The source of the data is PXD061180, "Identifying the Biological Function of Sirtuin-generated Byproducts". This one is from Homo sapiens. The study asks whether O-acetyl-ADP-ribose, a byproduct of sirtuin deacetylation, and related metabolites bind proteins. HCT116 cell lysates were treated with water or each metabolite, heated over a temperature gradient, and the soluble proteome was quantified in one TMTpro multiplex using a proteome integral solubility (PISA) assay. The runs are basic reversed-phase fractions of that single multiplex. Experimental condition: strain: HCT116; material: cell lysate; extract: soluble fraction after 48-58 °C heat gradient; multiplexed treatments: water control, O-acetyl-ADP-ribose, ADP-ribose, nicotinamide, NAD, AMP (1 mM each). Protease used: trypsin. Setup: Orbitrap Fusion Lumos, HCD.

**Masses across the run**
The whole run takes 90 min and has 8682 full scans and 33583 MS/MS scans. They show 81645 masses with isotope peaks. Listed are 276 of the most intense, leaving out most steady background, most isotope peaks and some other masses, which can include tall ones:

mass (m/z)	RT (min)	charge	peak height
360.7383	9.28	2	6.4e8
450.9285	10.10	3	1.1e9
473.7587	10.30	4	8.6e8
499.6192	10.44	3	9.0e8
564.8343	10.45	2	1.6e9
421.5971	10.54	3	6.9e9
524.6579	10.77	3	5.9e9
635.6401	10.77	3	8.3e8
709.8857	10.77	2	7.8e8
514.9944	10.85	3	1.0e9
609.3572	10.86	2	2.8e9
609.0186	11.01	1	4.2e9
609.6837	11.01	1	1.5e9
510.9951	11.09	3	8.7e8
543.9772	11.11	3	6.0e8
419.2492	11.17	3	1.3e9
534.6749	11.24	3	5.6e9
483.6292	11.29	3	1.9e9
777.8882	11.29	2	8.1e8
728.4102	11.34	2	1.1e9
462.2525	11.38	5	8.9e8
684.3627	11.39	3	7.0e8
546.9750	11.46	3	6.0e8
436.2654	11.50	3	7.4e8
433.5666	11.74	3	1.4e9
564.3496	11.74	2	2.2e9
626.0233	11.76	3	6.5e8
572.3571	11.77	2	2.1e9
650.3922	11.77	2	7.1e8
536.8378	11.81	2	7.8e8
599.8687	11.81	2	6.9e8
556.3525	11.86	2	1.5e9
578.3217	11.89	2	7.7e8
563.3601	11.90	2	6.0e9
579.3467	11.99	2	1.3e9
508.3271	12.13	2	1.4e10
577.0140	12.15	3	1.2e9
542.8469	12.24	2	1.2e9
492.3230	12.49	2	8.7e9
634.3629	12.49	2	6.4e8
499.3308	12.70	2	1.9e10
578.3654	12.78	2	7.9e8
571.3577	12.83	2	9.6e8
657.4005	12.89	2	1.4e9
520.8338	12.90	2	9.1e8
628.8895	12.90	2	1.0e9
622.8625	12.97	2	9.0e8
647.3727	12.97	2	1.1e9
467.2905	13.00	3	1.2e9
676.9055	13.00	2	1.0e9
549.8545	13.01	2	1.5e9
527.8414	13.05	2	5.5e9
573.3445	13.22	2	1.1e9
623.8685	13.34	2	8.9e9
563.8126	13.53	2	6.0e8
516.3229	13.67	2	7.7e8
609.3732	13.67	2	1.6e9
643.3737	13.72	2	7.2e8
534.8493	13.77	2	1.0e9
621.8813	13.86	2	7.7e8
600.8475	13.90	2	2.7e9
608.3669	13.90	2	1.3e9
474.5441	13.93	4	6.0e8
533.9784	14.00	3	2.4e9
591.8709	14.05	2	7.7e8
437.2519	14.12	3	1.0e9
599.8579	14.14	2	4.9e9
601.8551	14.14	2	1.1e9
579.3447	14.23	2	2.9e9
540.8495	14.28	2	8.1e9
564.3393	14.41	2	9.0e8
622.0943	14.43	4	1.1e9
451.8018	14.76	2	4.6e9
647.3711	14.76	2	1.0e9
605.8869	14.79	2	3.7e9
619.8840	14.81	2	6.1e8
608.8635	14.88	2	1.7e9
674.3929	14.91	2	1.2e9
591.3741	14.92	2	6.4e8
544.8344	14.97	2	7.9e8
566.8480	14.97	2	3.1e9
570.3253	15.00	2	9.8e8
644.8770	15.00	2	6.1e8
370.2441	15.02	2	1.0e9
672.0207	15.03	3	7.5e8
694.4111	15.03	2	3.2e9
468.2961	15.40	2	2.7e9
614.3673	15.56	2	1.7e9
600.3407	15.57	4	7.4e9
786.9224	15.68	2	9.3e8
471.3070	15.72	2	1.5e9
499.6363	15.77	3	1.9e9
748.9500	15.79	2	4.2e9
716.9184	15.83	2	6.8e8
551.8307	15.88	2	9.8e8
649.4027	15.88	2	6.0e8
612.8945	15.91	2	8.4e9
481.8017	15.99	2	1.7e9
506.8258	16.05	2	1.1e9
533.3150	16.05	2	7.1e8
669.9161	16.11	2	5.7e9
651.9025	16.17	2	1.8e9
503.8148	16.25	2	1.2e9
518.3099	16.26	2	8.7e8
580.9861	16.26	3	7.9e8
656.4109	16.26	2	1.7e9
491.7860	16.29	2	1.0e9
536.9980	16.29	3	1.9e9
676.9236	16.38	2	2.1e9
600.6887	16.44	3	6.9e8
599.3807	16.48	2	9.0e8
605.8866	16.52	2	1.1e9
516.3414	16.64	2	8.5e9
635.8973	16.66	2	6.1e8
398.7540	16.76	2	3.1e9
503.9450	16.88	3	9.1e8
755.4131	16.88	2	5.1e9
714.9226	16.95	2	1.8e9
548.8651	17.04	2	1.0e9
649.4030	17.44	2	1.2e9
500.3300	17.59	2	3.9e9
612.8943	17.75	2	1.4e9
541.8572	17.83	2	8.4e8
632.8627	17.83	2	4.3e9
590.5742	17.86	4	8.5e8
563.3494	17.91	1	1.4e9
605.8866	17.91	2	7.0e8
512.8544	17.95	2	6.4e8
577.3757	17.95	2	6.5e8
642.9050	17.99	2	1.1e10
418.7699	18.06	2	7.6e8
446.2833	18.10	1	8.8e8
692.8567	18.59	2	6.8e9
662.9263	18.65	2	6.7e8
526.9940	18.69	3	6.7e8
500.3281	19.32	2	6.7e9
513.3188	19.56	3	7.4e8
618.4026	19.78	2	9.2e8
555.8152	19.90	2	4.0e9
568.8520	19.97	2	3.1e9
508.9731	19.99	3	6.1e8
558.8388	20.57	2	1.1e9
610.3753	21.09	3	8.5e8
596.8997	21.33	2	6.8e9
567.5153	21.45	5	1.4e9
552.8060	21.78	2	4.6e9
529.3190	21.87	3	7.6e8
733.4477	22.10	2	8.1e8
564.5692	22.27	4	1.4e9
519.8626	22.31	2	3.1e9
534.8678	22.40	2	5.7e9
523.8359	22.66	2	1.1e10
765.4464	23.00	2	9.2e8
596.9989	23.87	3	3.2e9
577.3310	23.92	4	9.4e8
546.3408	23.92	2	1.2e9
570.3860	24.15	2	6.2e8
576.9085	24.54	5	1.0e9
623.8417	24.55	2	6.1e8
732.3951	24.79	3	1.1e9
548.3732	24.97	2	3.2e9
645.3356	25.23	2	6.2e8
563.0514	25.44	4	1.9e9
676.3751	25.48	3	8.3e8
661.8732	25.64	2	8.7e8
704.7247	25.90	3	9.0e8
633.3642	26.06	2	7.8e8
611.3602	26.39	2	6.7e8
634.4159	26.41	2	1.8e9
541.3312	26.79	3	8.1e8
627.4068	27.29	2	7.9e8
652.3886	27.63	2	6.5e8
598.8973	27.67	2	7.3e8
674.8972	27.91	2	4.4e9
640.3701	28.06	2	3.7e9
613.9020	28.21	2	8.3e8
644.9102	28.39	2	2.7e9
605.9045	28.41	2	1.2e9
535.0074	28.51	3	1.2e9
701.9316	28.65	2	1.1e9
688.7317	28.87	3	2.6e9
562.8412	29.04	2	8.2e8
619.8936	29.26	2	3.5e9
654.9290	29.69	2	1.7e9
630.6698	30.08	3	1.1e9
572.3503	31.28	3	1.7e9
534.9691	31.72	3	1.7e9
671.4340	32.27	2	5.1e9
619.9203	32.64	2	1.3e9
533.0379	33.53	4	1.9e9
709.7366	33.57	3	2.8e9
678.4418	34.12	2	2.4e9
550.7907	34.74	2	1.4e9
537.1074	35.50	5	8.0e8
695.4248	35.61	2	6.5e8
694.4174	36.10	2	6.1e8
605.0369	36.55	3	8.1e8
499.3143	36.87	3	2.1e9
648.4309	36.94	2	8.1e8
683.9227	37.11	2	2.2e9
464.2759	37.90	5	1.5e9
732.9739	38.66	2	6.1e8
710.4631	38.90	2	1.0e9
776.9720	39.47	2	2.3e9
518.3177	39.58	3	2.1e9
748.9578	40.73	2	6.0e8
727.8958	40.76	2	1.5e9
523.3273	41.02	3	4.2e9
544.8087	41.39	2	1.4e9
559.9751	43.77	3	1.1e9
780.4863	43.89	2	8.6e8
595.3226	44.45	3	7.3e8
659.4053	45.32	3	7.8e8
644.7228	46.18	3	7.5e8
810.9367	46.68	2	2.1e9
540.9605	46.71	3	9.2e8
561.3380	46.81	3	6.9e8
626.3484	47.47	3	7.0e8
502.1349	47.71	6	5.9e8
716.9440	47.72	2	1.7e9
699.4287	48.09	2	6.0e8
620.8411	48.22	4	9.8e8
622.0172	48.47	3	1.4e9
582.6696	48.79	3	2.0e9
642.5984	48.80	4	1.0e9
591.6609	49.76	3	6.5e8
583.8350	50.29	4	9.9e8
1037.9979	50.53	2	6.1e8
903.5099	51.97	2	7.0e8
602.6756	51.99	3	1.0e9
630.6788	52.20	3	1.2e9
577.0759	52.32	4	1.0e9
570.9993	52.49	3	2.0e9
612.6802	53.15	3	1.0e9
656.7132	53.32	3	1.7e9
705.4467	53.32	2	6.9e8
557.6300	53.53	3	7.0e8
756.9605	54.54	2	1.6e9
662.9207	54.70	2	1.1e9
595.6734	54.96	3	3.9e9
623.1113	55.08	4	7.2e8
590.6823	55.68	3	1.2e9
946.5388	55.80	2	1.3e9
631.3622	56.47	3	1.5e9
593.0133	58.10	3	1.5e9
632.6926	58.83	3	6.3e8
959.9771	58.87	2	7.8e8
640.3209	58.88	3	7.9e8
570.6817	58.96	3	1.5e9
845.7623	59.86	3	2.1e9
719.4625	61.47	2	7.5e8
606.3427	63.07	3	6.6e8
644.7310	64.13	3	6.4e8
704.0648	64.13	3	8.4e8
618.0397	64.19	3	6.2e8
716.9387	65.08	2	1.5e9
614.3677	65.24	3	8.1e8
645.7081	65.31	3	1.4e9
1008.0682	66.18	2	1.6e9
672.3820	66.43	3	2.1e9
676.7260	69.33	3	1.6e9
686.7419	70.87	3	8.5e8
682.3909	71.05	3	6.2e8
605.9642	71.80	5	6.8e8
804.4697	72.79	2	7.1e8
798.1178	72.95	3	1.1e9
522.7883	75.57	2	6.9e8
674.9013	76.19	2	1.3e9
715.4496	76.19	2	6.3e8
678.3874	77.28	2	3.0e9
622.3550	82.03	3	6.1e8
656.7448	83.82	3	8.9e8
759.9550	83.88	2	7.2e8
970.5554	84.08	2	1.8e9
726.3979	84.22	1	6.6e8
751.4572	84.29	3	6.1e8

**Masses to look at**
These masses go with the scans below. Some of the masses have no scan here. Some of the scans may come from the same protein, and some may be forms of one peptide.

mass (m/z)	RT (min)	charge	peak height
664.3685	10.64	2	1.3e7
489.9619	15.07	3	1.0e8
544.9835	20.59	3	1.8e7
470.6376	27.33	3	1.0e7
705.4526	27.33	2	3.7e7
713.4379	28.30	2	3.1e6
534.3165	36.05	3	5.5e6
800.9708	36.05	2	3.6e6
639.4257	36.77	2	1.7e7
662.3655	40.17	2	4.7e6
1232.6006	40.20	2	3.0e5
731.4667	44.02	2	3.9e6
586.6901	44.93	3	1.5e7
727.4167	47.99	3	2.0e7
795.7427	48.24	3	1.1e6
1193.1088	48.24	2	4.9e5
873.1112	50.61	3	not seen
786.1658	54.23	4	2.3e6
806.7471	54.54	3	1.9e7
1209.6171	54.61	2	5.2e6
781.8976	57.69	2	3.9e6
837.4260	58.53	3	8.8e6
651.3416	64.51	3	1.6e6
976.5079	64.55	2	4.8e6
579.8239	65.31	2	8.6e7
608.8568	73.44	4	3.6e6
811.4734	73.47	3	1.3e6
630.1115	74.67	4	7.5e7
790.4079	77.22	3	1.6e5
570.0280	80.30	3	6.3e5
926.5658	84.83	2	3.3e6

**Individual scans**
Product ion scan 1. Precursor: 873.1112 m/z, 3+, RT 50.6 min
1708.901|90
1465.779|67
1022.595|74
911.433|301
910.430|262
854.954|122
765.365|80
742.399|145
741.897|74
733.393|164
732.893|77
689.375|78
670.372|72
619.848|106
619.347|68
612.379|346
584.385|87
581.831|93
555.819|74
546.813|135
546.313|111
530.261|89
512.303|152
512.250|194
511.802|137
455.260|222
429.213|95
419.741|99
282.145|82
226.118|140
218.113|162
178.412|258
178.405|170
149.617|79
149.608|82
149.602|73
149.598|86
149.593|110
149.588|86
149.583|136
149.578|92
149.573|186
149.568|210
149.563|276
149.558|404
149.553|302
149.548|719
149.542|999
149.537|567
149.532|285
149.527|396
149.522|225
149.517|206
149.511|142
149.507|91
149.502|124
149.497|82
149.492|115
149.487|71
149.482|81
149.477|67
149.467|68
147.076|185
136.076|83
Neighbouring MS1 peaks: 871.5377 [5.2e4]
Peaks accounted for: y(1) at 147.076; y(2) at 218.113; y(8) at 910.430; b(3) at 612.379; b(5)^2 at 419.741; b(6)^2 at 455.260; b(7) at 1022.595; b(7)^2 at 511.802; b(10)^2 at 619.347; b(13)^2 at 741.897; b(8)-18^2 at 546.313; b(9)-18^2 at 581.831; b(12)-18^2 at 689.375; b(13)-18^2 at 732.893; a(3) at 584.385; imm. Y at 136.076; b(7)^2+i at 512.303; b(8)-18^2+i at 546.813; y(8)+i at 911.433
Leading candidate: (tmtpro)-LGHPEALSAGTGSPQPPSFTYAQ - high, 90%

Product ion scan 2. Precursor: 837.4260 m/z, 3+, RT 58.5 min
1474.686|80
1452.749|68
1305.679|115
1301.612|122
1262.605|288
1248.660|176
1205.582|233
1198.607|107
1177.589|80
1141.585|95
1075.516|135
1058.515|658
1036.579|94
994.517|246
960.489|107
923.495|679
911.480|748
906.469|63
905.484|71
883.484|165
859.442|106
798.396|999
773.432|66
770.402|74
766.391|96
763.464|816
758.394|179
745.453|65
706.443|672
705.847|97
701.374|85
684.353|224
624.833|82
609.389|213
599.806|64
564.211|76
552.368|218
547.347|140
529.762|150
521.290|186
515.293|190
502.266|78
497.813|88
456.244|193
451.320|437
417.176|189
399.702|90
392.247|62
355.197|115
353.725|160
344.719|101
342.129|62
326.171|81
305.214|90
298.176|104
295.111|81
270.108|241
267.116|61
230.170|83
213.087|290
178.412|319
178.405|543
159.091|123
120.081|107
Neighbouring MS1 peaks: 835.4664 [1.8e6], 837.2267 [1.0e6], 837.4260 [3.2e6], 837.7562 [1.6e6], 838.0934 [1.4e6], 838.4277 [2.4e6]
Peaks accounted for: y(1) at 451.320; y(2) at 552.368; y(3) at 609.389; y(4) at 706.443; y(4)^2 at 353.725; y(5) at 763.464; y(6) at 923.495; y(7) at 1036.579; y(9) at 1248.660; y(9)^2 at 624.833; y(10) at 1305.679; y(11) at 1452.749; b(1) at 392.247; b(2) at 521.290; b(3) at 684.353; b(4) at 798.396; b(5) at 911.480; b(6) at 1058.515; b(7) at 1205.582; b(8) at 1262.605; b(10) at 1474.686; y(4)-18^2 at 344.719; y(5)-18 at 745.453; y(6)-18 at 905.484; y(6)-17 at 906.469; b(6)-64 at 994.517; b(7)-64 at 1141.585; b(8)-64 at 1198.607; a(4) at 770.402; a(5) at 883.484; a(7) at 1177.589; internal-PD at 213.087; internal-M(ox)F-28 at 267.116; internal-GPD at 270.108; internal-M(ox)F at 295.111; internal-PDI at 326.171; internal-FGPD at 417.176; imm. F at 120.081; whole tag at 305.214
Leading candidate: (tmtpro)-SEYNIM(ox)FGPDIC(cam)GPGTK(tmtpro) - very high, 99%

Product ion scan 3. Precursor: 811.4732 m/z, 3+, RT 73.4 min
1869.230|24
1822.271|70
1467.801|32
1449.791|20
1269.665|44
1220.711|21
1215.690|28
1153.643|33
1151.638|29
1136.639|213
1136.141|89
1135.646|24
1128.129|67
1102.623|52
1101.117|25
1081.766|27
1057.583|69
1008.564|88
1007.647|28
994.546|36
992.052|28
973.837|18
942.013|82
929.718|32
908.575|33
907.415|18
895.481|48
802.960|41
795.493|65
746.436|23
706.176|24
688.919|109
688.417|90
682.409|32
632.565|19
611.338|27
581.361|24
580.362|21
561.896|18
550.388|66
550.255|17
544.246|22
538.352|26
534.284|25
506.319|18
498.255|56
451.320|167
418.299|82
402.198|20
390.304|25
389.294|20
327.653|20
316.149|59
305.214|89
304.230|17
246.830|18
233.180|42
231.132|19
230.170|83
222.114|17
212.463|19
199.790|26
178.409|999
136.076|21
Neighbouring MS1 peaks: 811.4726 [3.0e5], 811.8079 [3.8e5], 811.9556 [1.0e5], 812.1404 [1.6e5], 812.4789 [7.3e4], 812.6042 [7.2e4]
Peaks accounted for: y(1) at 451.320; y(2) at 550.388; y(6) at 1057.583; y(8) at 1269.665; b(1) at 418.299; b(2) at 581.361; b(3) at 682.409; b(4) at 795.493; b(5) at 908.575; b(6) at 1007.647; b(9)^2 at 688.417; b(13)^2 at 942.013; a(1) at 390.304; imm. Y at 136.076; whole tag at 305.214; b(9)^2+i at 688.919
Leading candidate: (tmtpro)-LYTLIVRPDNTYEVK(tmtpro) - very high, 99%

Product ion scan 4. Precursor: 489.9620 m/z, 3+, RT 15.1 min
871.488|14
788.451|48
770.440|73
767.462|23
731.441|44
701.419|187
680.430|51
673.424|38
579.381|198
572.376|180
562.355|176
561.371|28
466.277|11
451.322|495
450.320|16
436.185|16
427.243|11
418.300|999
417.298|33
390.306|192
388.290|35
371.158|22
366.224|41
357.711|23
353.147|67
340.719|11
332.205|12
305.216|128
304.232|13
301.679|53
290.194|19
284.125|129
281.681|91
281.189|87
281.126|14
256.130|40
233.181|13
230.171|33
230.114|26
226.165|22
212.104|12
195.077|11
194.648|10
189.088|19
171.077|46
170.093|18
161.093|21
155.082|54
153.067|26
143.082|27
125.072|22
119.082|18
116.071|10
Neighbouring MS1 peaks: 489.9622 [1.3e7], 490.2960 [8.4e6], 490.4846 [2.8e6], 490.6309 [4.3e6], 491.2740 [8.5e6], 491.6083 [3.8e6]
Peaks accounted for: y(1) at 451.322; y(1)^2 at 226.165; y(2) at 579.381; y(2)^2 at 290.194; y(3) at 680.430; y(3)^2 at 340.719; y(4) at 767.462; b(1) at 418.300; b(3) at 572.376; b(4) at 701.419; b(5) at 788.451; y(2)-18 at 561.371; y(2)-17 at 562.355; y(2)-17^2 at 281.681; y(3)-17^2 at 332.205; b(5)-18 at 770.440; b(6)-18 at 871.488; a(1) at 390.306; a(4) at 673.424; internal-PG at 155.082; internal-ST-28 at 161.093; internal-ST-18 at 171.077; internal-ST at 189.088; internal-TQ-18 at 212.104; internal-TQ at 230.114; internal-PGE at 284.125; internal-PGES at 371.158; whole tag at 305.216
Leading candidate: (tmtpro)-IPGESTQK(tmtpro) - very high, 99%

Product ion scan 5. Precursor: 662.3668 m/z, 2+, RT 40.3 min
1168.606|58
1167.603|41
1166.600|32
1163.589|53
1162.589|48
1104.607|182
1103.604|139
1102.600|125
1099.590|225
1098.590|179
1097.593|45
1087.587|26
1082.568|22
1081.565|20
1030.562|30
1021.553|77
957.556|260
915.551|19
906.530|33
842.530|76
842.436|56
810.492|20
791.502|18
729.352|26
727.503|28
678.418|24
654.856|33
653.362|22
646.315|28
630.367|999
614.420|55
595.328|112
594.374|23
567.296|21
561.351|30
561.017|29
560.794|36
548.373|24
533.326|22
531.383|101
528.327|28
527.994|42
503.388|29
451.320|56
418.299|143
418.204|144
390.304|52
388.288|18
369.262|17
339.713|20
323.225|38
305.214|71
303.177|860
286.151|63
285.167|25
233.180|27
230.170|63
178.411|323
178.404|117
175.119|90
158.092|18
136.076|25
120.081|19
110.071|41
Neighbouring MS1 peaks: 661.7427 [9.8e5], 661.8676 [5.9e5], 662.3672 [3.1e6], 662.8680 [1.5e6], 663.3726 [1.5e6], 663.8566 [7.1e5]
Peaks accounted for: y(1) at 175.119; y(2) at 303.177; y(3) at 418.204; y(5) at 646.315; b(1) at 418.299; b(2) at 531.383; b(3) at 678.418; b(4) at 791.502; b(5) at 906.530; b(6) at 1021.553; y(1)-17 at 158.092; y(2)-18 at 285.167; y(2)-17 at 286.151; y(6)-64 at 729.352; y(7)-64 at 842.436; b(3)-64 at 614.420; b(4)-64 at 727.503; b(5)-64 at 842.530; b(6)-64 at 957.556; a(1) at 390.304; a(2) at 503.388; precursor-64^2 at 630.367; precursor-18^2 at 653.362; whole tag at 305.214
Leading candidate: (tmtpro)-LLM(ox)LDDQR - very high, 99%

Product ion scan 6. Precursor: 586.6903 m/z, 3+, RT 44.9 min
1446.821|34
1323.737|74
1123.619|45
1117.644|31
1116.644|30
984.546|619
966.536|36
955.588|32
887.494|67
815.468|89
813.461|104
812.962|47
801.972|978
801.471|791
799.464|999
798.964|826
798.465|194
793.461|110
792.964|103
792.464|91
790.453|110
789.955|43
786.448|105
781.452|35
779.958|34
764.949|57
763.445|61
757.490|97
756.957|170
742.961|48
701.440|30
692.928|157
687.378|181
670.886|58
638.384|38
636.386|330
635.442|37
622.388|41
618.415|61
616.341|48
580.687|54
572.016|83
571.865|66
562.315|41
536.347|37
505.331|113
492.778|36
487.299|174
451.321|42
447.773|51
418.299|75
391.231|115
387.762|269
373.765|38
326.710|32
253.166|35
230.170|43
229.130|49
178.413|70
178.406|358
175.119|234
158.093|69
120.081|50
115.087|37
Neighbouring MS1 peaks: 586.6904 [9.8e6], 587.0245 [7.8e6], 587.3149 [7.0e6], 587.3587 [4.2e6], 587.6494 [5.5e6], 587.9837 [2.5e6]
Peaks accounted for: y(1) at 175.119; y(4) at 487.299; y(5) at 616.341; y(6) at 687.378; y(7) at 786.448; y(8) at 887.494; y(9) at 984.546; y(9)^2 at 492.778; y(12)^2 at 670.886; b(1) at 418.299; b(2) at 505.331; b(3) at 618.415; b(4)^2 at 387.762; b(7)^2 at 536.347; b(8)^2 at 571.865; b(9)^2 at 636.386; b(10)^2 at 692.928; b(11)^2 at 756.957; y(1)-17 at 158.093; y(2)-17 at 229.130; y(9)-18 at 966.536; y(10)-17 at 1123.619; y(10)-17^2 at 562.315; y(12)-17 at 1323.737; b(4)-17 at 757.490; b(6)-17 at 955.588; precursor-18^3 at 580.687
Leading candidate: (tmtpro)-LSLRPTVAELQAR - very high, 99%

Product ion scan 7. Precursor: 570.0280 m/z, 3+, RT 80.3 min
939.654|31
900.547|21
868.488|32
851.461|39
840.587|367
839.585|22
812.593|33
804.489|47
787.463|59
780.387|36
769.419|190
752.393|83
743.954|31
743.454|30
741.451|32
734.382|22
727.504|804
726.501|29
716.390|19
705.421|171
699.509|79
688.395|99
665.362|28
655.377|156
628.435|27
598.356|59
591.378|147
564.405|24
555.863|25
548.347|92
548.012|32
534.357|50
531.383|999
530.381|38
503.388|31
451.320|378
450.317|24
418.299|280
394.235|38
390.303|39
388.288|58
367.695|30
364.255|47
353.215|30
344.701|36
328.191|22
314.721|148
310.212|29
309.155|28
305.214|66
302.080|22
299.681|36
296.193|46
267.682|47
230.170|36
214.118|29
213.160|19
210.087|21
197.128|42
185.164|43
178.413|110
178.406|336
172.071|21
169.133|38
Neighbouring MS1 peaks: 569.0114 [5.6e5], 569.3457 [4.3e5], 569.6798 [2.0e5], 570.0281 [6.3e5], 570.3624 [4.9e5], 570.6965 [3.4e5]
Peaks accounted for: y(1) at 451.320; y(2) at 598.356; y(2)^2 at 299.681; y(3) at 655.377; y(3)^2 at 328.191; y(4) at 769.419; y(5) at 868.488; b(1) at 418.299; b(2) at 531.383; b(3) at 628.435; b(4) at 727.504; b(5) at 840.587; b(6) at 939.654; y(2)-64 at 534.357; y(2)-64^2 at 267.682; y(3)-64 at 591.378; y(3)-64^2 at 296.193; y(4)-64 at 705.421; y(4)-17 at 752.393; y(5)-64 at 804.489; y(5)-17 at 851.461; a(1) at 390.303; a(2) at 503.388; a(4) at 699.509; a(5) at 812.593; internal-PV-28 at 169.133; internal-NG at 172.071; internal-VL-28 at 185.164; internal-PV at 197.128; internal-VL at 213.160; internal-VN at 214.118; internal-IPV at 310.212; whole tag at 305.214
Leading candidate: (tmtpro)-LIPVLVNGM(ox)K(tmtpro) - very high, 99%

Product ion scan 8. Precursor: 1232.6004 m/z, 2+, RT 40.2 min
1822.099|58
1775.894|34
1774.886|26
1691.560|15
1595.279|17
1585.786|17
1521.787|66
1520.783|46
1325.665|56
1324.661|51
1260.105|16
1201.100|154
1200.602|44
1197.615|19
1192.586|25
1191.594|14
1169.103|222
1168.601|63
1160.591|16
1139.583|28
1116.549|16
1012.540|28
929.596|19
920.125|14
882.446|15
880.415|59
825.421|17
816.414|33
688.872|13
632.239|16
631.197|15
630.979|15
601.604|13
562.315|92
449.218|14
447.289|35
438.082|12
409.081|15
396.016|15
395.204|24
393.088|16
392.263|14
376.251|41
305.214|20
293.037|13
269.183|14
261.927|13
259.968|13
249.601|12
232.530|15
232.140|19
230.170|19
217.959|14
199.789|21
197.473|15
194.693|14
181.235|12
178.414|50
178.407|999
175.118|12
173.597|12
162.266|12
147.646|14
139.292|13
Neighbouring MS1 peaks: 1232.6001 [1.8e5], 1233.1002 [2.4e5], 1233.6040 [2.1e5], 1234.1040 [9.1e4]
Peaks accounted for: y(1) at 175.118; y(2) at 232.140; y(3) at 395.204; y(10) at 1116.549; b(1) at 376.251; b(2) at 447.289; b(3) at 562.315; b(6) at 880.415; y(7)-64 at 825.421; y(8)-64 at 882.446; y(11)-64 at 1139.583; y(13)-64 at 1324.661; y(15)-64 at 1520.783; b(6)-64 at 816.414; b(8)-64 at 1012.540; b(10)-64 at 1197.615; precursor-64^2 at 1200.602; whole tag at 305.214; y(13)-64+i at 1325.665; y(15)-64+i at 1521.787
Leading candidate: (tmtpro)-AADM(ox)GNPVGQSGLGM(ox)AYLYGR - high, 90%

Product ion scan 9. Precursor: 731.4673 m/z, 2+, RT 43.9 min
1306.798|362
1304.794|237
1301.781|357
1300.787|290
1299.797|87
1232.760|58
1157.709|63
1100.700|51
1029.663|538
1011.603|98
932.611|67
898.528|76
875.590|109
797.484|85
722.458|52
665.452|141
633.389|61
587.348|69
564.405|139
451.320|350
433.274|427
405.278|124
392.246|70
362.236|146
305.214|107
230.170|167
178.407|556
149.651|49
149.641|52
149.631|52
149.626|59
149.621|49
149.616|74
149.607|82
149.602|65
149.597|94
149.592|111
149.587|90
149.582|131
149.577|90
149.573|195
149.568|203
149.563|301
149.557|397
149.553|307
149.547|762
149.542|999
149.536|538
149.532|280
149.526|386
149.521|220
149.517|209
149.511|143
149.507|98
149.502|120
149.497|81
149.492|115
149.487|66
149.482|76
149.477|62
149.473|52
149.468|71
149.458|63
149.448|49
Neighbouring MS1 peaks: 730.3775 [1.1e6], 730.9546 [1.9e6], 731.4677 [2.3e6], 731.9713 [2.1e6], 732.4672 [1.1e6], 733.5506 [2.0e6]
Peaks accounted for: y(1) at 451.320; y(2) at 564.405; y(3) at 665.452; y(5) at 875.590; y(6) at 932.611; y(7) at 1029.663; y(8) at 1100.700; b(1) at 362.236; b(2) at 433.274; b(4) at 587.348; b(6) at 797.484; b(7) at 898.528; a(2) at 405.278; precursor-18^2 at 722.458; whole tag at 305.214
Leading candidate: (tmtpro)-GAPGPLTLK(tmtpro) - very high, 99%

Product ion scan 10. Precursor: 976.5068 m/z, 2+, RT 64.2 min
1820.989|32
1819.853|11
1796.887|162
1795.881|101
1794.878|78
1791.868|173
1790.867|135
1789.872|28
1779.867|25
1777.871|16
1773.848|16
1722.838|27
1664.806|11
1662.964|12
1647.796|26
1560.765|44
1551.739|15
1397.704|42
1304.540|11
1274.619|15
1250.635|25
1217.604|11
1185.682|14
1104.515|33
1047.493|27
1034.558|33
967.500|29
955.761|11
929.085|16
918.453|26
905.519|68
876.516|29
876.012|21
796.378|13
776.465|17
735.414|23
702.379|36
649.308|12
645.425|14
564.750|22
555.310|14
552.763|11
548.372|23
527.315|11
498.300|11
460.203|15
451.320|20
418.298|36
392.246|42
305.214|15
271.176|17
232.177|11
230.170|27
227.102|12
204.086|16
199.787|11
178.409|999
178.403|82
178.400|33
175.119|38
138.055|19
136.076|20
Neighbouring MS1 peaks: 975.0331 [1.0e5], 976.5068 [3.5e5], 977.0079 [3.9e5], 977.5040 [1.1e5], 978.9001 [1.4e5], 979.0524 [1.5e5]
Peaks accounted for: y(1) at 175.119; y(6) at 735.414; y(8) at 905.519; y(9) at 1034.558; y(11) at 1250.635; y(12) at 1397.704; y(13) at 1560.765; b(1) at 392.246; b(2) at 555.310; b(3) at 702.379; b(5) at 918.453; b(6) at 1047.493; b(7) at 1104.515; b(8) at 1217.604; b(9) at 1274.619; b(11) at 1551.739; b(12) at 1664.806; y(2)-17 at 271.176; y(4)-17 at 498.300; b(12)-17 at 1647.796; a(2) at 527.315; precursor-18^2 at 967.500; imm. Y at 136.076; whole tag at 305.214
Leading candidate: (tmtpro)-SYFSEEGIGYNIIR - very high, 99%

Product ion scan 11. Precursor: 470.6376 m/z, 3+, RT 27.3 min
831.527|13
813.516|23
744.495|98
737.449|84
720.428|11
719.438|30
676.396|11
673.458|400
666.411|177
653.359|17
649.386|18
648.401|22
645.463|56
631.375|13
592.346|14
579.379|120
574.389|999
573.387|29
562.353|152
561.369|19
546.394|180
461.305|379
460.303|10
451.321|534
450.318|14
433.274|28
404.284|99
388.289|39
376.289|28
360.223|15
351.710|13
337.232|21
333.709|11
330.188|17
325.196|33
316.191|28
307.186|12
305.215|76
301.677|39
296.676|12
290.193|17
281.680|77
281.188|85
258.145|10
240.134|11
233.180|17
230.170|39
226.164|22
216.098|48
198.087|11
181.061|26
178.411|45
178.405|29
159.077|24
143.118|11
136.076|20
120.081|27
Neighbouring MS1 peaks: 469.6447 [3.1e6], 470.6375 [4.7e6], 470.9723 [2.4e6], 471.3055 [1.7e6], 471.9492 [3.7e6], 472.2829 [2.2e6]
Peaks accounted for: y(1) at 451.321; y(1)^2 at 226.164; y(2) at 579.379; y(2)^2 at 290.193; y(3) at 666.411; y(3)^2 at 333.709; y(4) at 737.449; b(1) at 404.284; b(2) at 461.305; b(3) at 574.389; b(4) at 673.458; b(5) at 744.495; b(6) at 831.527; y(2)-18 at 561.369; y(2)-17 at 562.353; y(2)-17^2 at 281.680; y(3)-18 at 648.401; y(3)-17 at 649.386; y(3)-17^2 at 325.196; y(4)-18 at 719.438; y(4)-17 at 720.428; y(4)-18^2 at 360.223; b(6)-18 at 813.516; a(1) at 376.289; a(3) at 546.394; a(4) at 645.463; internal-AS at 159.077; internal-SQ-18 at 198.087; internal-SQ at 216.098; internal-VAS-18 at 240.134; internal-VAS at 258.145; whole tag at 305.215
Leading candidate: (tmtpro)-VGLVASQK(tmtpro) - very high, 99%

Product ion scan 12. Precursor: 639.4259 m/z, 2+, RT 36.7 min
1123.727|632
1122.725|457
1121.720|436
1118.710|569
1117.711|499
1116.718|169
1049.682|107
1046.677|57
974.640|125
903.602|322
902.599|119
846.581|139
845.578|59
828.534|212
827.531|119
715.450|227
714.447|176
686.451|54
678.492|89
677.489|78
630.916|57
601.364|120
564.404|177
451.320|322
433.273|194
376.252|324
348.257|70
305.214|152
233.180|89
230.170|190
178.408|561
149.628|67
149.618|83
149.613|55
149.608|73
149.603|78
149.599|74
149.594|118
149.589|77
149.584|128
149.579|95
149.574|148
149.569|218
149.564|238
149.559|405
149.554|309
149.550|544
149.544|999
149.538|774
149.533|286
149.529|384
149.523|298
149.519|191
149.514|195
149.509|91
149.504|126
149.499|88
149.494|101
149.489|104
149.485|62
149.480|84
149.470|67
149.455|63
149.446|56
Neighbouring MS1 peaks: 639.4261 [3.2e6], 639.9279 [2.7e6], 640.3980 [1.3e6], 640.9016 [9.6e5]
Peaks accounted for: y(1) at 451.320; y(2) at 564.404; y(3) at 677.489; y(5) at 845.578; y(6) at 902.599; b(1) at 376.252; b(2) at 433.273; b(4) at 601.364; b(5) at 714.447; b(6) at 827.531; a(1) at 348.257; a(5) at 686.451; precursor-17^2 at 630.916; whole tag at 305.214
Leading candidate: (tmtpro)-AGPALLK(tmtpro) - high, 90%

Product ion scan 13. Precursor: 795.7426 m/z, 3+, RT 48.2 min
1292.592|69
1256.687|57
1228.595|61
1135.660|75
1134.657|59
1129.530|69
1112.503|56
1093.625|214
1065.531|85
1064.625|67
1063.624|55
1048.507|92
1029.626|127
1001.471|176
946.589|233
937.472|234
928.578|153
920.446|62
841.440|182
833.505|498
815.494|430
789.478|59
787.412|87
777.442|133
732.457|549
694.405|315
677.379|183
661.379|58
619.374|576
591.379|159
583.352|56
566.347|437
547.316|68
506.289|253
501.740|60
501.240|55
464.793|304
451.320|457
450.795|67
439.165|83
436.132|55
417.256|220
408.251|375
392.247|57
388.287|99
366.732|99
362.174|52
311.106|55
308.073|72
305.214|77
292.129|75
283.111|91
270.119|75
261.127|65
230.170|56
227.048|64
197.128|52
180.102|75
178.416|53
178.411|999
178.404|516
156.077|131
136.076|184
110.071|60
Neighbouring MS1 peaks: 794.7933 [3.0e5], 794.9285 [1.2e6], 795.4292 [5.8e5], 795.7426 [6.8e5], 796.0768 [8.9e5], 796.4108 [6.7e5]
Peaks accounted for: y(1) at 451.320; y(2) at 566.347; y(3) at 694.405; y(4) at 841.440; y(5) at 1001.471; y(5)^2 at 501.240; y(6) at 1129.530; y(7) at 1292.592; b(1) at 392.247; b(2) at 506.289; b(3) at 619.374; b(4) at 732.457; b(5) at 833.505; b(6) at 946.589; b(7) at 1093.625; b(8) at 1256.687; y(3)-17 at 677.379; y(4)-64 at 777.442; y(5)-64 at 937.472; y(6)-64 at 1065.531; y(6)-17 at 1112.503; y(7)-64 at 1228.595; b(5)-18 at 815.494; b(6)-18 at 928.578; b(7)-64 at 1029.626; a(3) at 591.379; internal-LM(ox) at 261.127; internal-M(ox)Y-28 at 283.111; internal-YQ at 292.129; internal-C(cam)M(ox) at 308.073; internal-M(ox)Y at 311.106; internal-TLM(ox) at 362.174; internal-QC(cam)M(ox) at 436.132; internal-M(ox)YQ at 439.165; imm. Y at 136.076; whole tag at 305.214; y(5)^2+i at 501.740
Leading candidate: (tmtpro)-SNILTLM(ox)YQC(cam)M(ox)QDK(tmtpro) - very high, 99%

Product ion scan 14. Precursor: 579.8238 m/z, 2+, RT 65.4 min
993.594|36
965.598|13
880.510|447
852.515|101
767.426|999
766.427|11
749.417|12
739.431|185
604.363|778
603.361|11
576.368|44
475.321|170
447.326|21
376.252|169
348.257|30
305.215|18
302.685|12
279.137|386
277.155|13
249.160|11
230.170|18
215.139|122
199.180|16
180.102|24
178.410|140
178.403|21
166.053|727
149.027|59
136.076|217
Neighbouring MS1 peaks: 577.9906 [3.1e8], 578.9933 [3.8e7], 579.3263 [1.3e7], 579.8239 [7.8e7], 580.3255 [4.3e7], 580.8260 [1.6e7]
Peaks accounted for: y(1) at 166.053; y(2) at 279.137; b(1) at 376.252; b(2) at 475.321; b(3) at 604.363; b(4) at 767.426; b(5) at 880.510; b(6) at 993.594; y(2)-64 at 215.139; b(4)-18 at 749.417; a(1) at 348.257; a(2) at 447.326; a(3) at 576.368; a(4) at 739.431; a(5) at 852.515; a(6) at 965.598; internal-YL-28 at 249.160; internal-YL at 277.155; imm. Y at 136.076; whole tag at 305.215
Leading candidate: (tmtpro)-AVEYLLM(ox) - very high, 99%

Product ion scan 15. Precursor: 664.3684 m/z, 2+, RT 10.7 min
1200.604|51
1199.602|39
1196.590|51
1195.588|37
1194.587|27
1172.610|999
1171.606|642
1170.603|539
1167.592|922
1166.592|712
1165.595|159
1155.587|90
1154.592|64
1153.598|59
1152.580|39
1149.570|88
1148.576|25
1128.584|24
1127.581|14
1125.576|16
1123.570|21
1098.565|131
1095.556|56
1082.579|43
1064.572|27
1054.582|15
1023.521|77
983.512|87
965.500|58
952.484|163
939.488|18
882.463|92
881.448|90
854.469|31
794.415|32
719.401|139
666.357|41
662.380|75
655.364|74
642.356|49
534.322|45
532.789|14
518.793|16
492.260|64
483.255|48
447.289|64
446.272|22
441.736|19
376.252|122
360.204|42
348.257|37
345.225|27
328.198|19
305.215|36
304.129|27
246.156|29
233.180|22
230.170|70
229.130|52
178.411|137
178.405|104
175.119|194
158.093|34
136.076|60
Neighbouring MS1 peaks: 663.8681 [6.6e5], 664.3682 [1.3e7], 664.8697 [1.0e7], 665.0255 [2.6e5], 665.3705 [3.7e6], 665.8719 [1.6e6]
Peaks accounted for: y(1) at 175.119; y(2) at 246.156; y(3) at 345.225; y(4) at 446.272; y(6) at 666.357; y(7) at 794.415; y(8) at 881.448; y(9) at 952.484; b(1) at 376.252; b(2) at 447.289; b(3) at 534.322; b(4) at 662.380; b(5) at 719.401; b(6) at 882.463; b(7) at 983.512; b(8) at 1082.579; y(1)-17 at 158.093; y(2)-17 at 229.130; y(3)-17 at 328.198; b(7)-18 at 965.500; b(8)-18 at 1064.572; a(1) at 348.257; a(6) at 854.469; a(8) at 1054.582; precursor-18^2 at 655.364; imm. Y at 136.076; whole tag at 305.215
Leading candidate: (tmtpro)-AASQGYTVAR - very high, 99%

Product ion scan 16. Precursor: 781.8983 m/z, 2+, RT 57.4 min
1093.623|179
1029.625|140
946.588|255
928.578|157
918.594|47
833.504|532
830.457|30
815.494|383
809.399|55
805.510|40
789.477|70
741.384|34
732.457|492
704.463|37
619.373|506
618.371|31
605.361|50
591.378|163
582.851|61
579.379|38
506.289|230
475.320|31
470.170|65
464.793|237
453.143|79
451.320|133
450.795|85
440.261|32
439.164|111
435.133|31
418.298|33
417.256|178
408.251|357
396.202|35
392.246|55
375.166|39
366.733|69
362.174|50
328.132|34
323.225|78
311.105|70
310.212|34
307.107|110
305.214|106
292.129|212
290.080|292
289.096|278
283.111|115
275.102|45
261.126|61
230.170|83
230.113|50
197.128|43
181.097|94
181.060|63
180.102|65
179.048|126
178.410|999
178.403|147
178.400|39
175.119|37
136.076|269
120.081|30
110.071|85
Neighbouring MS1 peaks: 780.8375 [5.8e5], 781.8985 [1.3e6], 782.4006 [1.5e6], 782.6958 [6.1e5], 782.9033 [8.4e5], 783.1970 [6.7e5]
Relative to scan 13, this peptide measures about 822.42 Da lighter. The peaks in common include scan 13's b(1), b(2), b(3), b(4), b(5), b(6) and b(7). Moved by the same mass: that scan's y(5) to 179.048 (y(1) here), y(6) to 307.107 (y(2) here), y(7) to 470.170 (y(3) here).
Peaks accounted for: y(1) at 179.048; y(2) at 307.107; y(3) at 470.170; b(1) at 392.246; b(2) at 506.289; b(3) at 619.373; b(4) at 732.457; b(5) at 833.504; b(6) at 946.588; b(7) at 1093.623; y(2)-18 at 289.096; y(2)-17 at 290.080; y(3)-17 at 453.143; b(5)-18 at 815.494; b(6)-18 at 928.578; b(7)-64 at 1029.625; a(3) at 591.378; a(4) at 704.463; a(5) at 805.510; a(6) at 918.594; internal-LM(ox) at 261.126; internal-M(ox)Y-28 at 283.111; internal-YQ at 292.129; internal-M(ox)Y at 311.105; internal-TLM(ox) at 362.174; internal-M(ox)YQ at 439.164; imm. Y at 136.076; whole tag at 305.214
Leading candidate: (tmtpro)-SNILTLM(ox)YQC(cam) - very high, 99%

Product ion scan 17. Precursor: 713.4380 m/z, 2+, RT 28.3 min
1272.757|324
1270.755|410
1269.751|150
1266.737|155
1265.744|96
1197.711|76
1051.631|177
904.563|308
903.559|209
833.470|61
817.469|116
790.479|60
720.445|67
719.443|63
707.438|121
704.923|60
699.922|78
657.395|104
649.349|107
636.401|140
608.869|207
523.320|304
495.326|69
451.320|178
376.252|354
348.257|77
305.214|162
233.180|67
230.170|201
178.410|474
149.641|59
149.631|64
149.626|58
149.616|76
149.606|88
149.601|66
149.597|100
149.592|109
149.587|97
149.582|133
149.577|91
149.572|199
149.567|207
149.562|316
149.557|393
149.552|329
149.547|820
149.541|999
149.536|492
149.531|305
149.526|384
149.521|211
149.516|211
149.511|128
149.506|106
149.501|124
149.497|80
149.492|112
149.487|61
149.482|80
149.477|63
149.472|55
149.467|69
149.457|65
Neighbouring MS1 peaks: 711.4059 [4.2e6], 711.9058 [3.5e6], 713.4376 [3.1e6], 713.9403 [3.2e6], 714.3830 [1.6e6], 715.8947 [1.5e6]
Peaks accounted for: y(1) at 451.320; y(3) at 636.401; y(4) at 707.438; y(6) at 903.559; b(1) at 376.252; b(2) at 523.320; b(4) at 719.443; b(5) at 790.479; a(1) at 348.257; a(2) at 495.326; precursor-17^2 at 704.923; whole tag at 305.214
Leading candidate: (tmtpro)-AFPVAGQK(tmtpro) - moderate, 70%

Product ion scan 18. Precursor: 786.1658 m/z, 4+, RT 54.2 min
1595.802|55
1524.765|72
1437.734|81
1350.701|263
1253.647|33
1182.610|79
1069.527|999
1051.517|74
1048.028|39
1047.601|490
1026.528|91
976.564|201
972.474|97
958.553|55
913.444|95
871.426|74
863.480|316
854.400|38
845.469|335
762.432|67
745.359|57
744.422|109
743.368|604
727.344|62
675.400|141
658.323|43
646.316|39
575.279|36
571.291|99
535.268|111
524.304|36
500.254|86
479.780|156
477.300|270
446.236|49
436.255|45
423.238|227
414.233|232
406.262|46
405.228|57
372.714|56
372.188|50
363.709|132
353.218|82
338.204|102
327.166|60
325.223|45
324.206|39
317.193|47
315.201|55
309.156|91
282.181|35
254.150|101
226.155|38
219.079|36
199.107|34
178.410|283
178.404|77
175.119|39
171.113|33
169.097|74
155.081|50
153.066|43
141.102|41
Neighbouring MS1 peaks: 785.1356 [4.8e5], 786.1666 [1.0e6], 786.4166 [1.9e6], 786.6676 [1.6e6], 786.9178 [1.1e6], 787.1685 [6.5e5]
Peaks accounted for: y(1) at 175.119; y(3) at 317.193; y(4) at 446.236; y(5) at 575.279; y(6) at 646.316; y(7) at 743.368; y(7)^2 at 372.188; y(8) at 871.426; y(9) at 972.474; y(10) at 1069.527; y(10)^2 at 535.268; y(11) at 1182.610; y(12) at 1253.647; y(13) at 1350.701; y(14) at 1437.734; y(15) at 1524.765; y(16) at 1595.802; y(21)^2 at 1048.028; b(1) at 406.262; b(2) at 477.300; b(4) at 675.400; b(5) at 762.432; b(6) at 863.480; b(7) at 976.564; b(8) at 1047.601; y(8)-17 at 854.400; y(10)-18 at 1051.517; b(5)-18 at 744.422; b(6)-18 at 845.469; b(7)-18 at 958.553; internal-AP-28 at 141.102; internal-PG at 155.081; internal-AP at 169.097; internal-PT-28 at 171.113; internal-PT at 199.107; internal-M(ox)A at 219.079; internal-PGV at 254.150; internal-IAP at 282.181; internal-PTQ-18 at 309.156; internal-PTQ at 327.166; internal-PGVV at 353.218; internal-PGVVM(ox) at 500.254; internal-PGVVM(ox)A at 571.291
Leading candidate: (tmtpro)-TAPTSTIAPGVVM(ox)ASSPALPTQPAEEAAR - very high, 99%

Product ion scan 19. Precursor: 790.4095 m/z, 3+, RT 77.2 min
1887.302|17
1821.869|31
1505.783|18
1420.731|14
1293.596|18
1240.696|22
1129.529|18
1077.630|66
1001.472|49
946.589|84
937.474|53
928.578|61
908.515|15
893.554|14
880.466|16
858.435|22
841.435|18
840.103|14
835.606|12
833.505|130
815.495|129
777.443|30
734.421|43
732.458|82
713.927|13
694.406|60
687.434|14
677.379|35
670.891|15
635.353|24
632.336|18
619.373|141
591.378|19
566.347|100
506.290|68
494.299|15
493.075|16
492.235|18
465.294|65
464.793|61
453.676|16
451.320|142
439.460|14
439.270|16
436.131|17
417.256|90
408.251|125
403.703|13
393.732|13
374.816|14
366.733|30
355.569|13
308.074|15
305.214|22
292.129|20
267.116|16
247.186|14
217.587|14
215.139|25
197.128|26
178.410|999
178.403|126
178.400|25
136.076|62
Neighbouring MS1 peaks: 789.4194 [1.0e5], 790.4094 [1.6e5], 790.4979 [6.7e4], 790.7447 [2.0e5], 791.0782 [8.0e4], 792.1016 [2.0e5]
Compared with scan 13, this peptide measures about 16.00 Da lighter. Shared peaks include scan 13's b(5), b(6), y(1), y(2), y(3), y(4), y(5) and y(6). Moved by the same mass: scan 13's b(7) to 1077.630, b(8) to 1240.696.
Peaks accounted for: y(1) at 451.320; y(2) at 566.347; y(3) at 694.406; y(4) at 841.435; y(5) at 1001.472; y(6) at 1129.529; b(2) at 506.290; b(3) at 619.373; b(4) at 732.458; b(5) at 833.505; b(6) at 946.589; b(7) at 1077.630; b(8) at 1240.696; y(3)-17 at 677.379; y(4)-64 at 777.443; y(5)-64 at 937.474; y(5)-18^2 at 492.235; b(5)-18 at 815.495; b(6)-18 at 928.578; a(3) at 591.378; internal-QC(cam)M(ox) at 436.131; imm. Y at 136.076; whole tag at 305.214
Leading candidate: (tmtpro)-SNILTLMYQC(cam)M(ox)QDK(tmtpro) - very high, 99%

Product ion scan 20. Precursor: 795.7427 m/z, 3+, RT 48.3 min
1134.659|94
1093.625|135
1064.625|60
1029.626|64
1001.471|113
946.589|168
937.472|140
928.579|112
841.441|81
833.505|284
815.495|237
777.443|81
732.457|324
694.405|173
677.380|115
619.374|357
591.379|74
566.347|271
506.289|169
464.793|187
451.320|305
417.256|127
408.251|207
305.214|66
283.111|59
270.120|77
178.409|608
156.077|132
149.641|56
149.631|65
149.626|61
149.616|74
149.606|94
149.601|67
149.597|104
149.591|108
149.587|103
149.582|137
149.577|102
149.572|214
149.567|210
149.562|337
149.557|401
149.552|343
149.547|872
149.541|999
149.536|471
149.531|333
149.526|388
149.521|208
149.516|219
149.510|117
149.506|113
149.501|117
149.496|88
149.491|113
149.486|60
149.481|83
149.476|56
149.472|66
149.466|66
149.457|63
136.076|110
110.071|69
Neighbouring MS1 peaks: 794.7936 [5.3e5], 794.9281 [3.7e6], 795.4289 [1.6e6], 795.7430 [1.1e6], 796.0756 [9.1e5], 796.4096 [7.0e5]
Same precursor as scan 13 and at about the same time. The peaks in common include that scan's b(5), b(6), b(7), y(1), y(2), y(3), y(4) and y(5).
Peaks accounted for: y(1) at 451.320; y(2) at 566.347; y(3) at 694.405; y(4) at 841.441; y(5) at 1001.471; b(2) at 506.289; b(3) at 619.374; b(4) at 732.457; b(5) at 833.505; b(6) at 946.589; b(7) at 1093.625; y(3)-17 at 677.380; y(4)-64 at 777.443; y(5)-64 at 937.472; b(5)-18 at 815.495; b(6)-18 at 928.579; b(7)-64 at 1029.626; a(3) at 591.379; imm. Y at 136.076; whole tag at 305.214
Leading candidate: (tmtpro)-SNILTLM(ox)YQC(cam)M(ox)QDK(tmtpro) - very high, 99%

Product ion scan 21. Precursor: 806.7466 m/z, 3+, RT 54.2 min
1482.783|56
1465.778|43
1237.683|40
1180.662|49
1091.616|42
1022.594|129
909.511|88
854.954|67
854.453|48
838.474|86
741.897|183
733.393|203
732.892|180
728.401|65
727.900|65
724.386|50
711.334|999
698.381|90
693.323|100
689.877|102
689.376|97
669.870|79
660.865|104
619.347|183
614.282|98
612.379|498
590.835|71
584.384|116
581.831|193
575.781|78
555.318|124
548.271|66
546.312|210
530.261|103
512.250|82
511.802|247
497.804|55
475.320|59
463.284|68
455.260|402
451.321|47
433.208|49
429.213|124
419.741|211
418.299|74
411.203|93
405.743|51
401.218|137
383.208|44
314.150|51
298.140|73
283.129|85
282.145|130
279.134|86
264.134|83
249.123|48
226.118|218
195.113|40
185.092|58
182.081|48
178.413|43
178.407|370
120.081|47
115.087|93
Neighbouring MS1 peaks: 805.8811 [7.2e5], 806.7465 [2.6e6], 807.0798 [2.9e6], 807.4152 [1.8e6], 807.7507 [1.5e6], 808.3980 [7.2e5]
Against scan 1, this peptide measures about 199.09 Da lighter. The peaks in common include scan 1's b(3), b(5)^2, b(6)^2, b(7), b(7)^2, b(10)^2 and b(13)^2. Shifted by that mass: scan 1's y(8) to 711.334 (y(6) here).
Peaks accounted for: y(1) at 182.081; y(2) at 283.129; y(5) at 614.282; y(6) at 711.334; b(1) at 418.299; b(2) at 475.320; b(3) at 612.379; b(5) at 838.474; b(5)^2 at 419.741; b(6) at 909.511; b(6)^2 at 455.260; b(7) at 1022.594; b(7)^2 at 511.802; b(8)^2 at 555.318; b(9) at 1180.662; b(9)^2 at 590.835; b(10) at 1237.683; b(10)^2 at 619.347; b(11)^2 at 669.870; b(12)^2 at 698.381; b(13) at 1482.783; b(13)^2 at 741.897; b(15)^2 at 854.453; y(6)-18 at 693.323; b(8)-18 at 1091.616; b(8)-18^2 at 546.312; b(9)-18^2 at 581.831; b(11)-18^2 at 660.865; b(12)-18^2 at 689.376; b(13)-18^2 at 732.892; a(3) at 584.384; internal-SP at 185.092; internal-PP at 195.113; internal-PQ at 226.118; internal-FT at 249.123; internal-PPS-18 at 264.134; internal-PPS at 282.145; internal-PEA at 298.140; internal-PPSF at 429.213; internal-PSFT at 433.208; internal-PPSFT at 530.261; imm. F at 120.081; b(12)-18^2+i at 689.877; b(13)-18^2+i at 733.393; b(15)^2+i at 854.954
Leading candidate: (tmtpro)-LGHPEALSAGTGSPQPPSFTY - very high, 99%

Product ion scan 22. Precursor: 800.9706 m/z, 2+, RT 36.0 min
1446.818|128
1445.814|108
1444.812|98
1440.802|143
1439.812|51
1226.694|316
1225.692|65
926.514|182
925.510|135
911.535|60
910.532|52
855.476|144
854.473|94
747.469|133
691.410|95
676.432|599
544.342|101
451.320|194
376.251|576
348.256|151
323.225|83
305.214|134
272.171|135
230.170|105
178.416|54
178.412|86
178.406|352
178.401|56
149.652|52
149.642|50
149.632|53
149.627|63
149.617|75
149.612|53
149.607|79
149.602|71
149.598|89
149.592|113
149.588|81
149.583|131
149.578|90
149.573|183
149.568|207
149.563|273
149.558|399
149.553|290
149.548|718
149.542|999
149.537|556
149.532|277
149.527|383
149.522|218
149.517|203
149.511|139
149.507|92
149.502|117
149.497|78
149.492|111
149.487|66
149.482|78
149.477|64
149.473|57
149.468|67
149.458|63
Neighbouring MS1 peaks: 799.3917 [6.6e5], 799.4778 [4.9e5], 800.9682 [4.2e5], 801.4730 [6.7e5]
Peaks accounted for: y(1) at 451.320; y(3) at 676.432; y(4) at 747.469; y(5) at 910.532; y(8) at 1225.692; b(1) at 376.251; b(3) at 544.342; b(4) at 691.410; b(5) at 854.473; b(6) at 925.510; a(1) at 348.256; whole tag at 305.214
Leading candidate: (tmtpro)-APAFYAPQK(tmtpro) - very high, 99%

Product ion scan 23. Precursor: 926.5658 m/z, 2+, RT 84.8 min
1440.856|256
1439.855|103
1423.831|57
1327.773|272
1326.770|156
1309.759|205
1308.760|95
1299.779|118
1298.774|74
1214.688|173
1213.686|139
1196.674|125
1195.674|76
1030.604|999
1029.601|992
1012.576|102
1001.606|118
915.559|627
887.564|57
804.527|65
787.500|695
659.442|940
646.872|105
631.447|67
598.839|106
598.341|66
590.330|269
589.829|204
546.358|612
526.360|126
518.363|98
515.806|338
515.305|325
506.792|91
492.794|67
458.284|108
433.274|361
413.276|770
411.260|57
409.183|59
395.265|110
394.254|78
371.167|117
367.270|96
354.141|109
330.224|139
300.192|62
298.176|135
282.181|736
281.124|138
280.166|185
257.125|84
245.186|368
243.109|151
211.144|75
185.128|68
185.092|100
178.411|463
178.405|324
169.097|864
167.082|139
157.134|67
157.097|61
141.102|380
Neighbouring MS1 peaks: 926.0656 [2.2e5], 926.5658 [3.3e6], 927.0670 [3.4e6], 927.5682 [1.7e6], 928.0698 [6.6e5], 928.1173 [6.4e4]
Peaks accounted for: y(2) at 245.186; y(4) at 413.276; y(5) at 526.360; b(1) at 433.274; b(2) at 546.358; b(3) at 659.442; b(4) at 787.500; b(5) at 915.559; b(6) at 1029.601; b(8) at 1213.686; b(9) at 1326.770; b(10) at 1439.855; y(4)-18 at 395.265; b(6)-17 at 1012.576; b(8)-18 at 1195.674; b(9)-18 at 1308.760; a(2) at 518.363; a(3) at 631.447; a(5) at 887.564; a(6) at 1001.606; a(9) at 1298.774; internal-PA-28 at 141.102; internal-PS-28 at 157.097; internal-AL-28 at 157.134; internal-PS-18 at 167.082; internal-PA at 169.097; internal-PS at 185.092; internal-AL at 185.128; internal-LP at 211.144; internal-QN at 243.109; internal-QQ at 257.125; internal-PSL-18 at 280.166; internal-LPA at 282.181; internal-PSL at 298.176; internal-QQN at 371.167; internal-PSLL at 411.260; b(6)+i at 1030.604; b(8)+i at 1214.688; a(9)+i at 1299.779
Leading candidate: (tmtpro)-QIIQQNPSLLPALL - very high, 99%

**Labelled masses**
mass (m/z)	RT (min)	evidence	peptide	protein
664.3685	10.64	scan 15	(tmtpro)-AASQGYTVAR	SEL1L
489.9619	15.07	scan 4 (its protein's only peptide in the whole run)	(tmtpro)-IPGESTQK(tmtpro)	NIT2 (rests on one peptide)
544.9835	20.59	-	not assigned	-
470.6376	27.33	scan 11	(tmtpro)-VGLVASQK(tmtpro)	GBA1
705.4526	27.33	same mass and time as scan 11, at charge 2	(tmtpro)-VGLVASQK(tmtpro)	GBA1
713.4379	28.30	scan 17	(tmtpro)-AFPVAGQK(tmtpro) (uncertain)	RAD23B (or a close relative), if the peptide is right
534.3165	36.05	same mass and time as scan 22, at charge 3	(tmtpro)-APAFYAPQK(tmtpro)	ZYX
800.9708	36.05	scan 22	(tmtpro)-APAFYAPQK(tmtpro)	ZYX
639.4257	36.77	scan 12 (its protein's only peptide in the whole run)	(tmtpro)-AGPALLK(tmtpro)	FBXW9 (rests on one peptide)
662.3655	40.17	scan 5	(tmtpro)-LLM(ox)LDDQR	GBA1
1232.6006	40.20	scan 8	(tmtpro)-AADM(ox)GNPVGQSGLGM(ox)AYLYGR	SEL1L
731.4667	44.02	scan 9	(tmtpro)-GAPGPLTLK(tmtpro)	ZYX
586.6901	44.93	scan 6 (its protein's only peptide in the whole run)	(tmtpro)-LSLRPTVAELQAR	PHACTR2 (rests on one peptide)
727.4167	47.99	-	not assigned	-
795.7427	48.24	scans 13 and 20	(tmtpro)-SNILTLM(ox)YQC(cam)M(ox)QDK(tmtpro)	TNPO1
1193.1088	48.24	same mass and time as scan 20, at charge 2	(tmtpro)-SNILTLM(ox)YQC(cam)M(ox)QDK(tmtpro)	TNPO1
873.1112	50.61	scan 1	(tmtpro)-LGHPEALSAGTGSPQPPSFTYAQ	ZYX
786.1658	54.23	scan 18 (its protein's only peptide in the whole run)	(tmtpro)-TAPTSTIAPGVVM(ox)ASSPALPTQPAEEAAR	CREB1 (rests on one peptide)
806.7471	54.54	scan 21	(tmtpro)-LGHPEALSAGTGSPQPPSFTY	ZYX
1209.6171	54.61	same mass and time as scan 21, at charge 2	(tmtpro)-LGHPEALSAGTGSPQPPSFTY	ZYX
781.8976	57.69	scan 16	(tmtpro)-SNILTLM(ox)YQC(cam)	TNPO1
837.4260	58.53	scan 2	(tmtpro)-SEYNIM(ox)FGPDIC(cam)GPGTK(tmtpro)	CALR
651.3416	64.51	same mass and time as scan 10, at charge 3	(tmtpro)-SYFSEEGIGYNIIR	GBA1
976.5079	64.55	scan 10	(tmtpro)-SYFSEEGIGYNIIR	GBA1
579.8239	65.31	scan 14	(tmtpro)-AVEYLLM(ox)	RAD23B
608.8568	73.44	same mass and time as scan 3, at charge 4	(tmtpro)-LYTLIVRPDNTYEVK(tmtpro)	CALR
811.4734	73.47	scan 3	(tmtpro)-LYTLIVRPDNTYEVK(tmtpro)	CALR
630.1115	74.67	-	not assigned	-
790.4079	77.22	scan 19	(tmtpro)-SNILTLMYQC(cam)M(ox)QDK(tmtpro)	TNPO1
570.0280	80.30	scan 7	(tmtpro)-LIPVLVNGM(ox)K(tmtpro)	TNPO1
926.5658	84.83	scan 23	(tmtpro)-QIIQQNPSLLPALL	RAD23B

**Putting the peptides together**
- Scans 1, 9, 21 and 22: 4 peptides of Zyxin (ZYX, Q15942). These scans cover residues 16-24, 296-318 and 346-354 of its 572 residues.
- Scans 2 and 3: 2 peptides of Calreticulin (CALR, P27797). These scans cover residues 126-142 and 171-185 of its 417 residues.
- Scans 5, 10 and 11: 3 peptides of Lysosomal acid glucosylceramidase (GBA1, P04062). These scans cover residues 146-159, 317-324 and 473-480 of its 536 residues.
- Scans 7, 13, 16, 19 and 20: 3 peptides of Transportin-1 (TNPO1, Q92973). These scans cover residues 308-317 and 674-687 of its 898 residues.
- Scans 8 and 15: 2 peptides of Protein sel-1 homolog 1 (SEL1L, Q9UBV2). These scans cover residues 441-461 and 621-630 of its 794 residues.
- Scans 14 and 23: 2 peptides of UV excision repair protein RAD23 homolog B (RAD23B, P54727). These scans cover residues 221-227 and 290-303 of its 409 residues. Scan 17 may belong here too.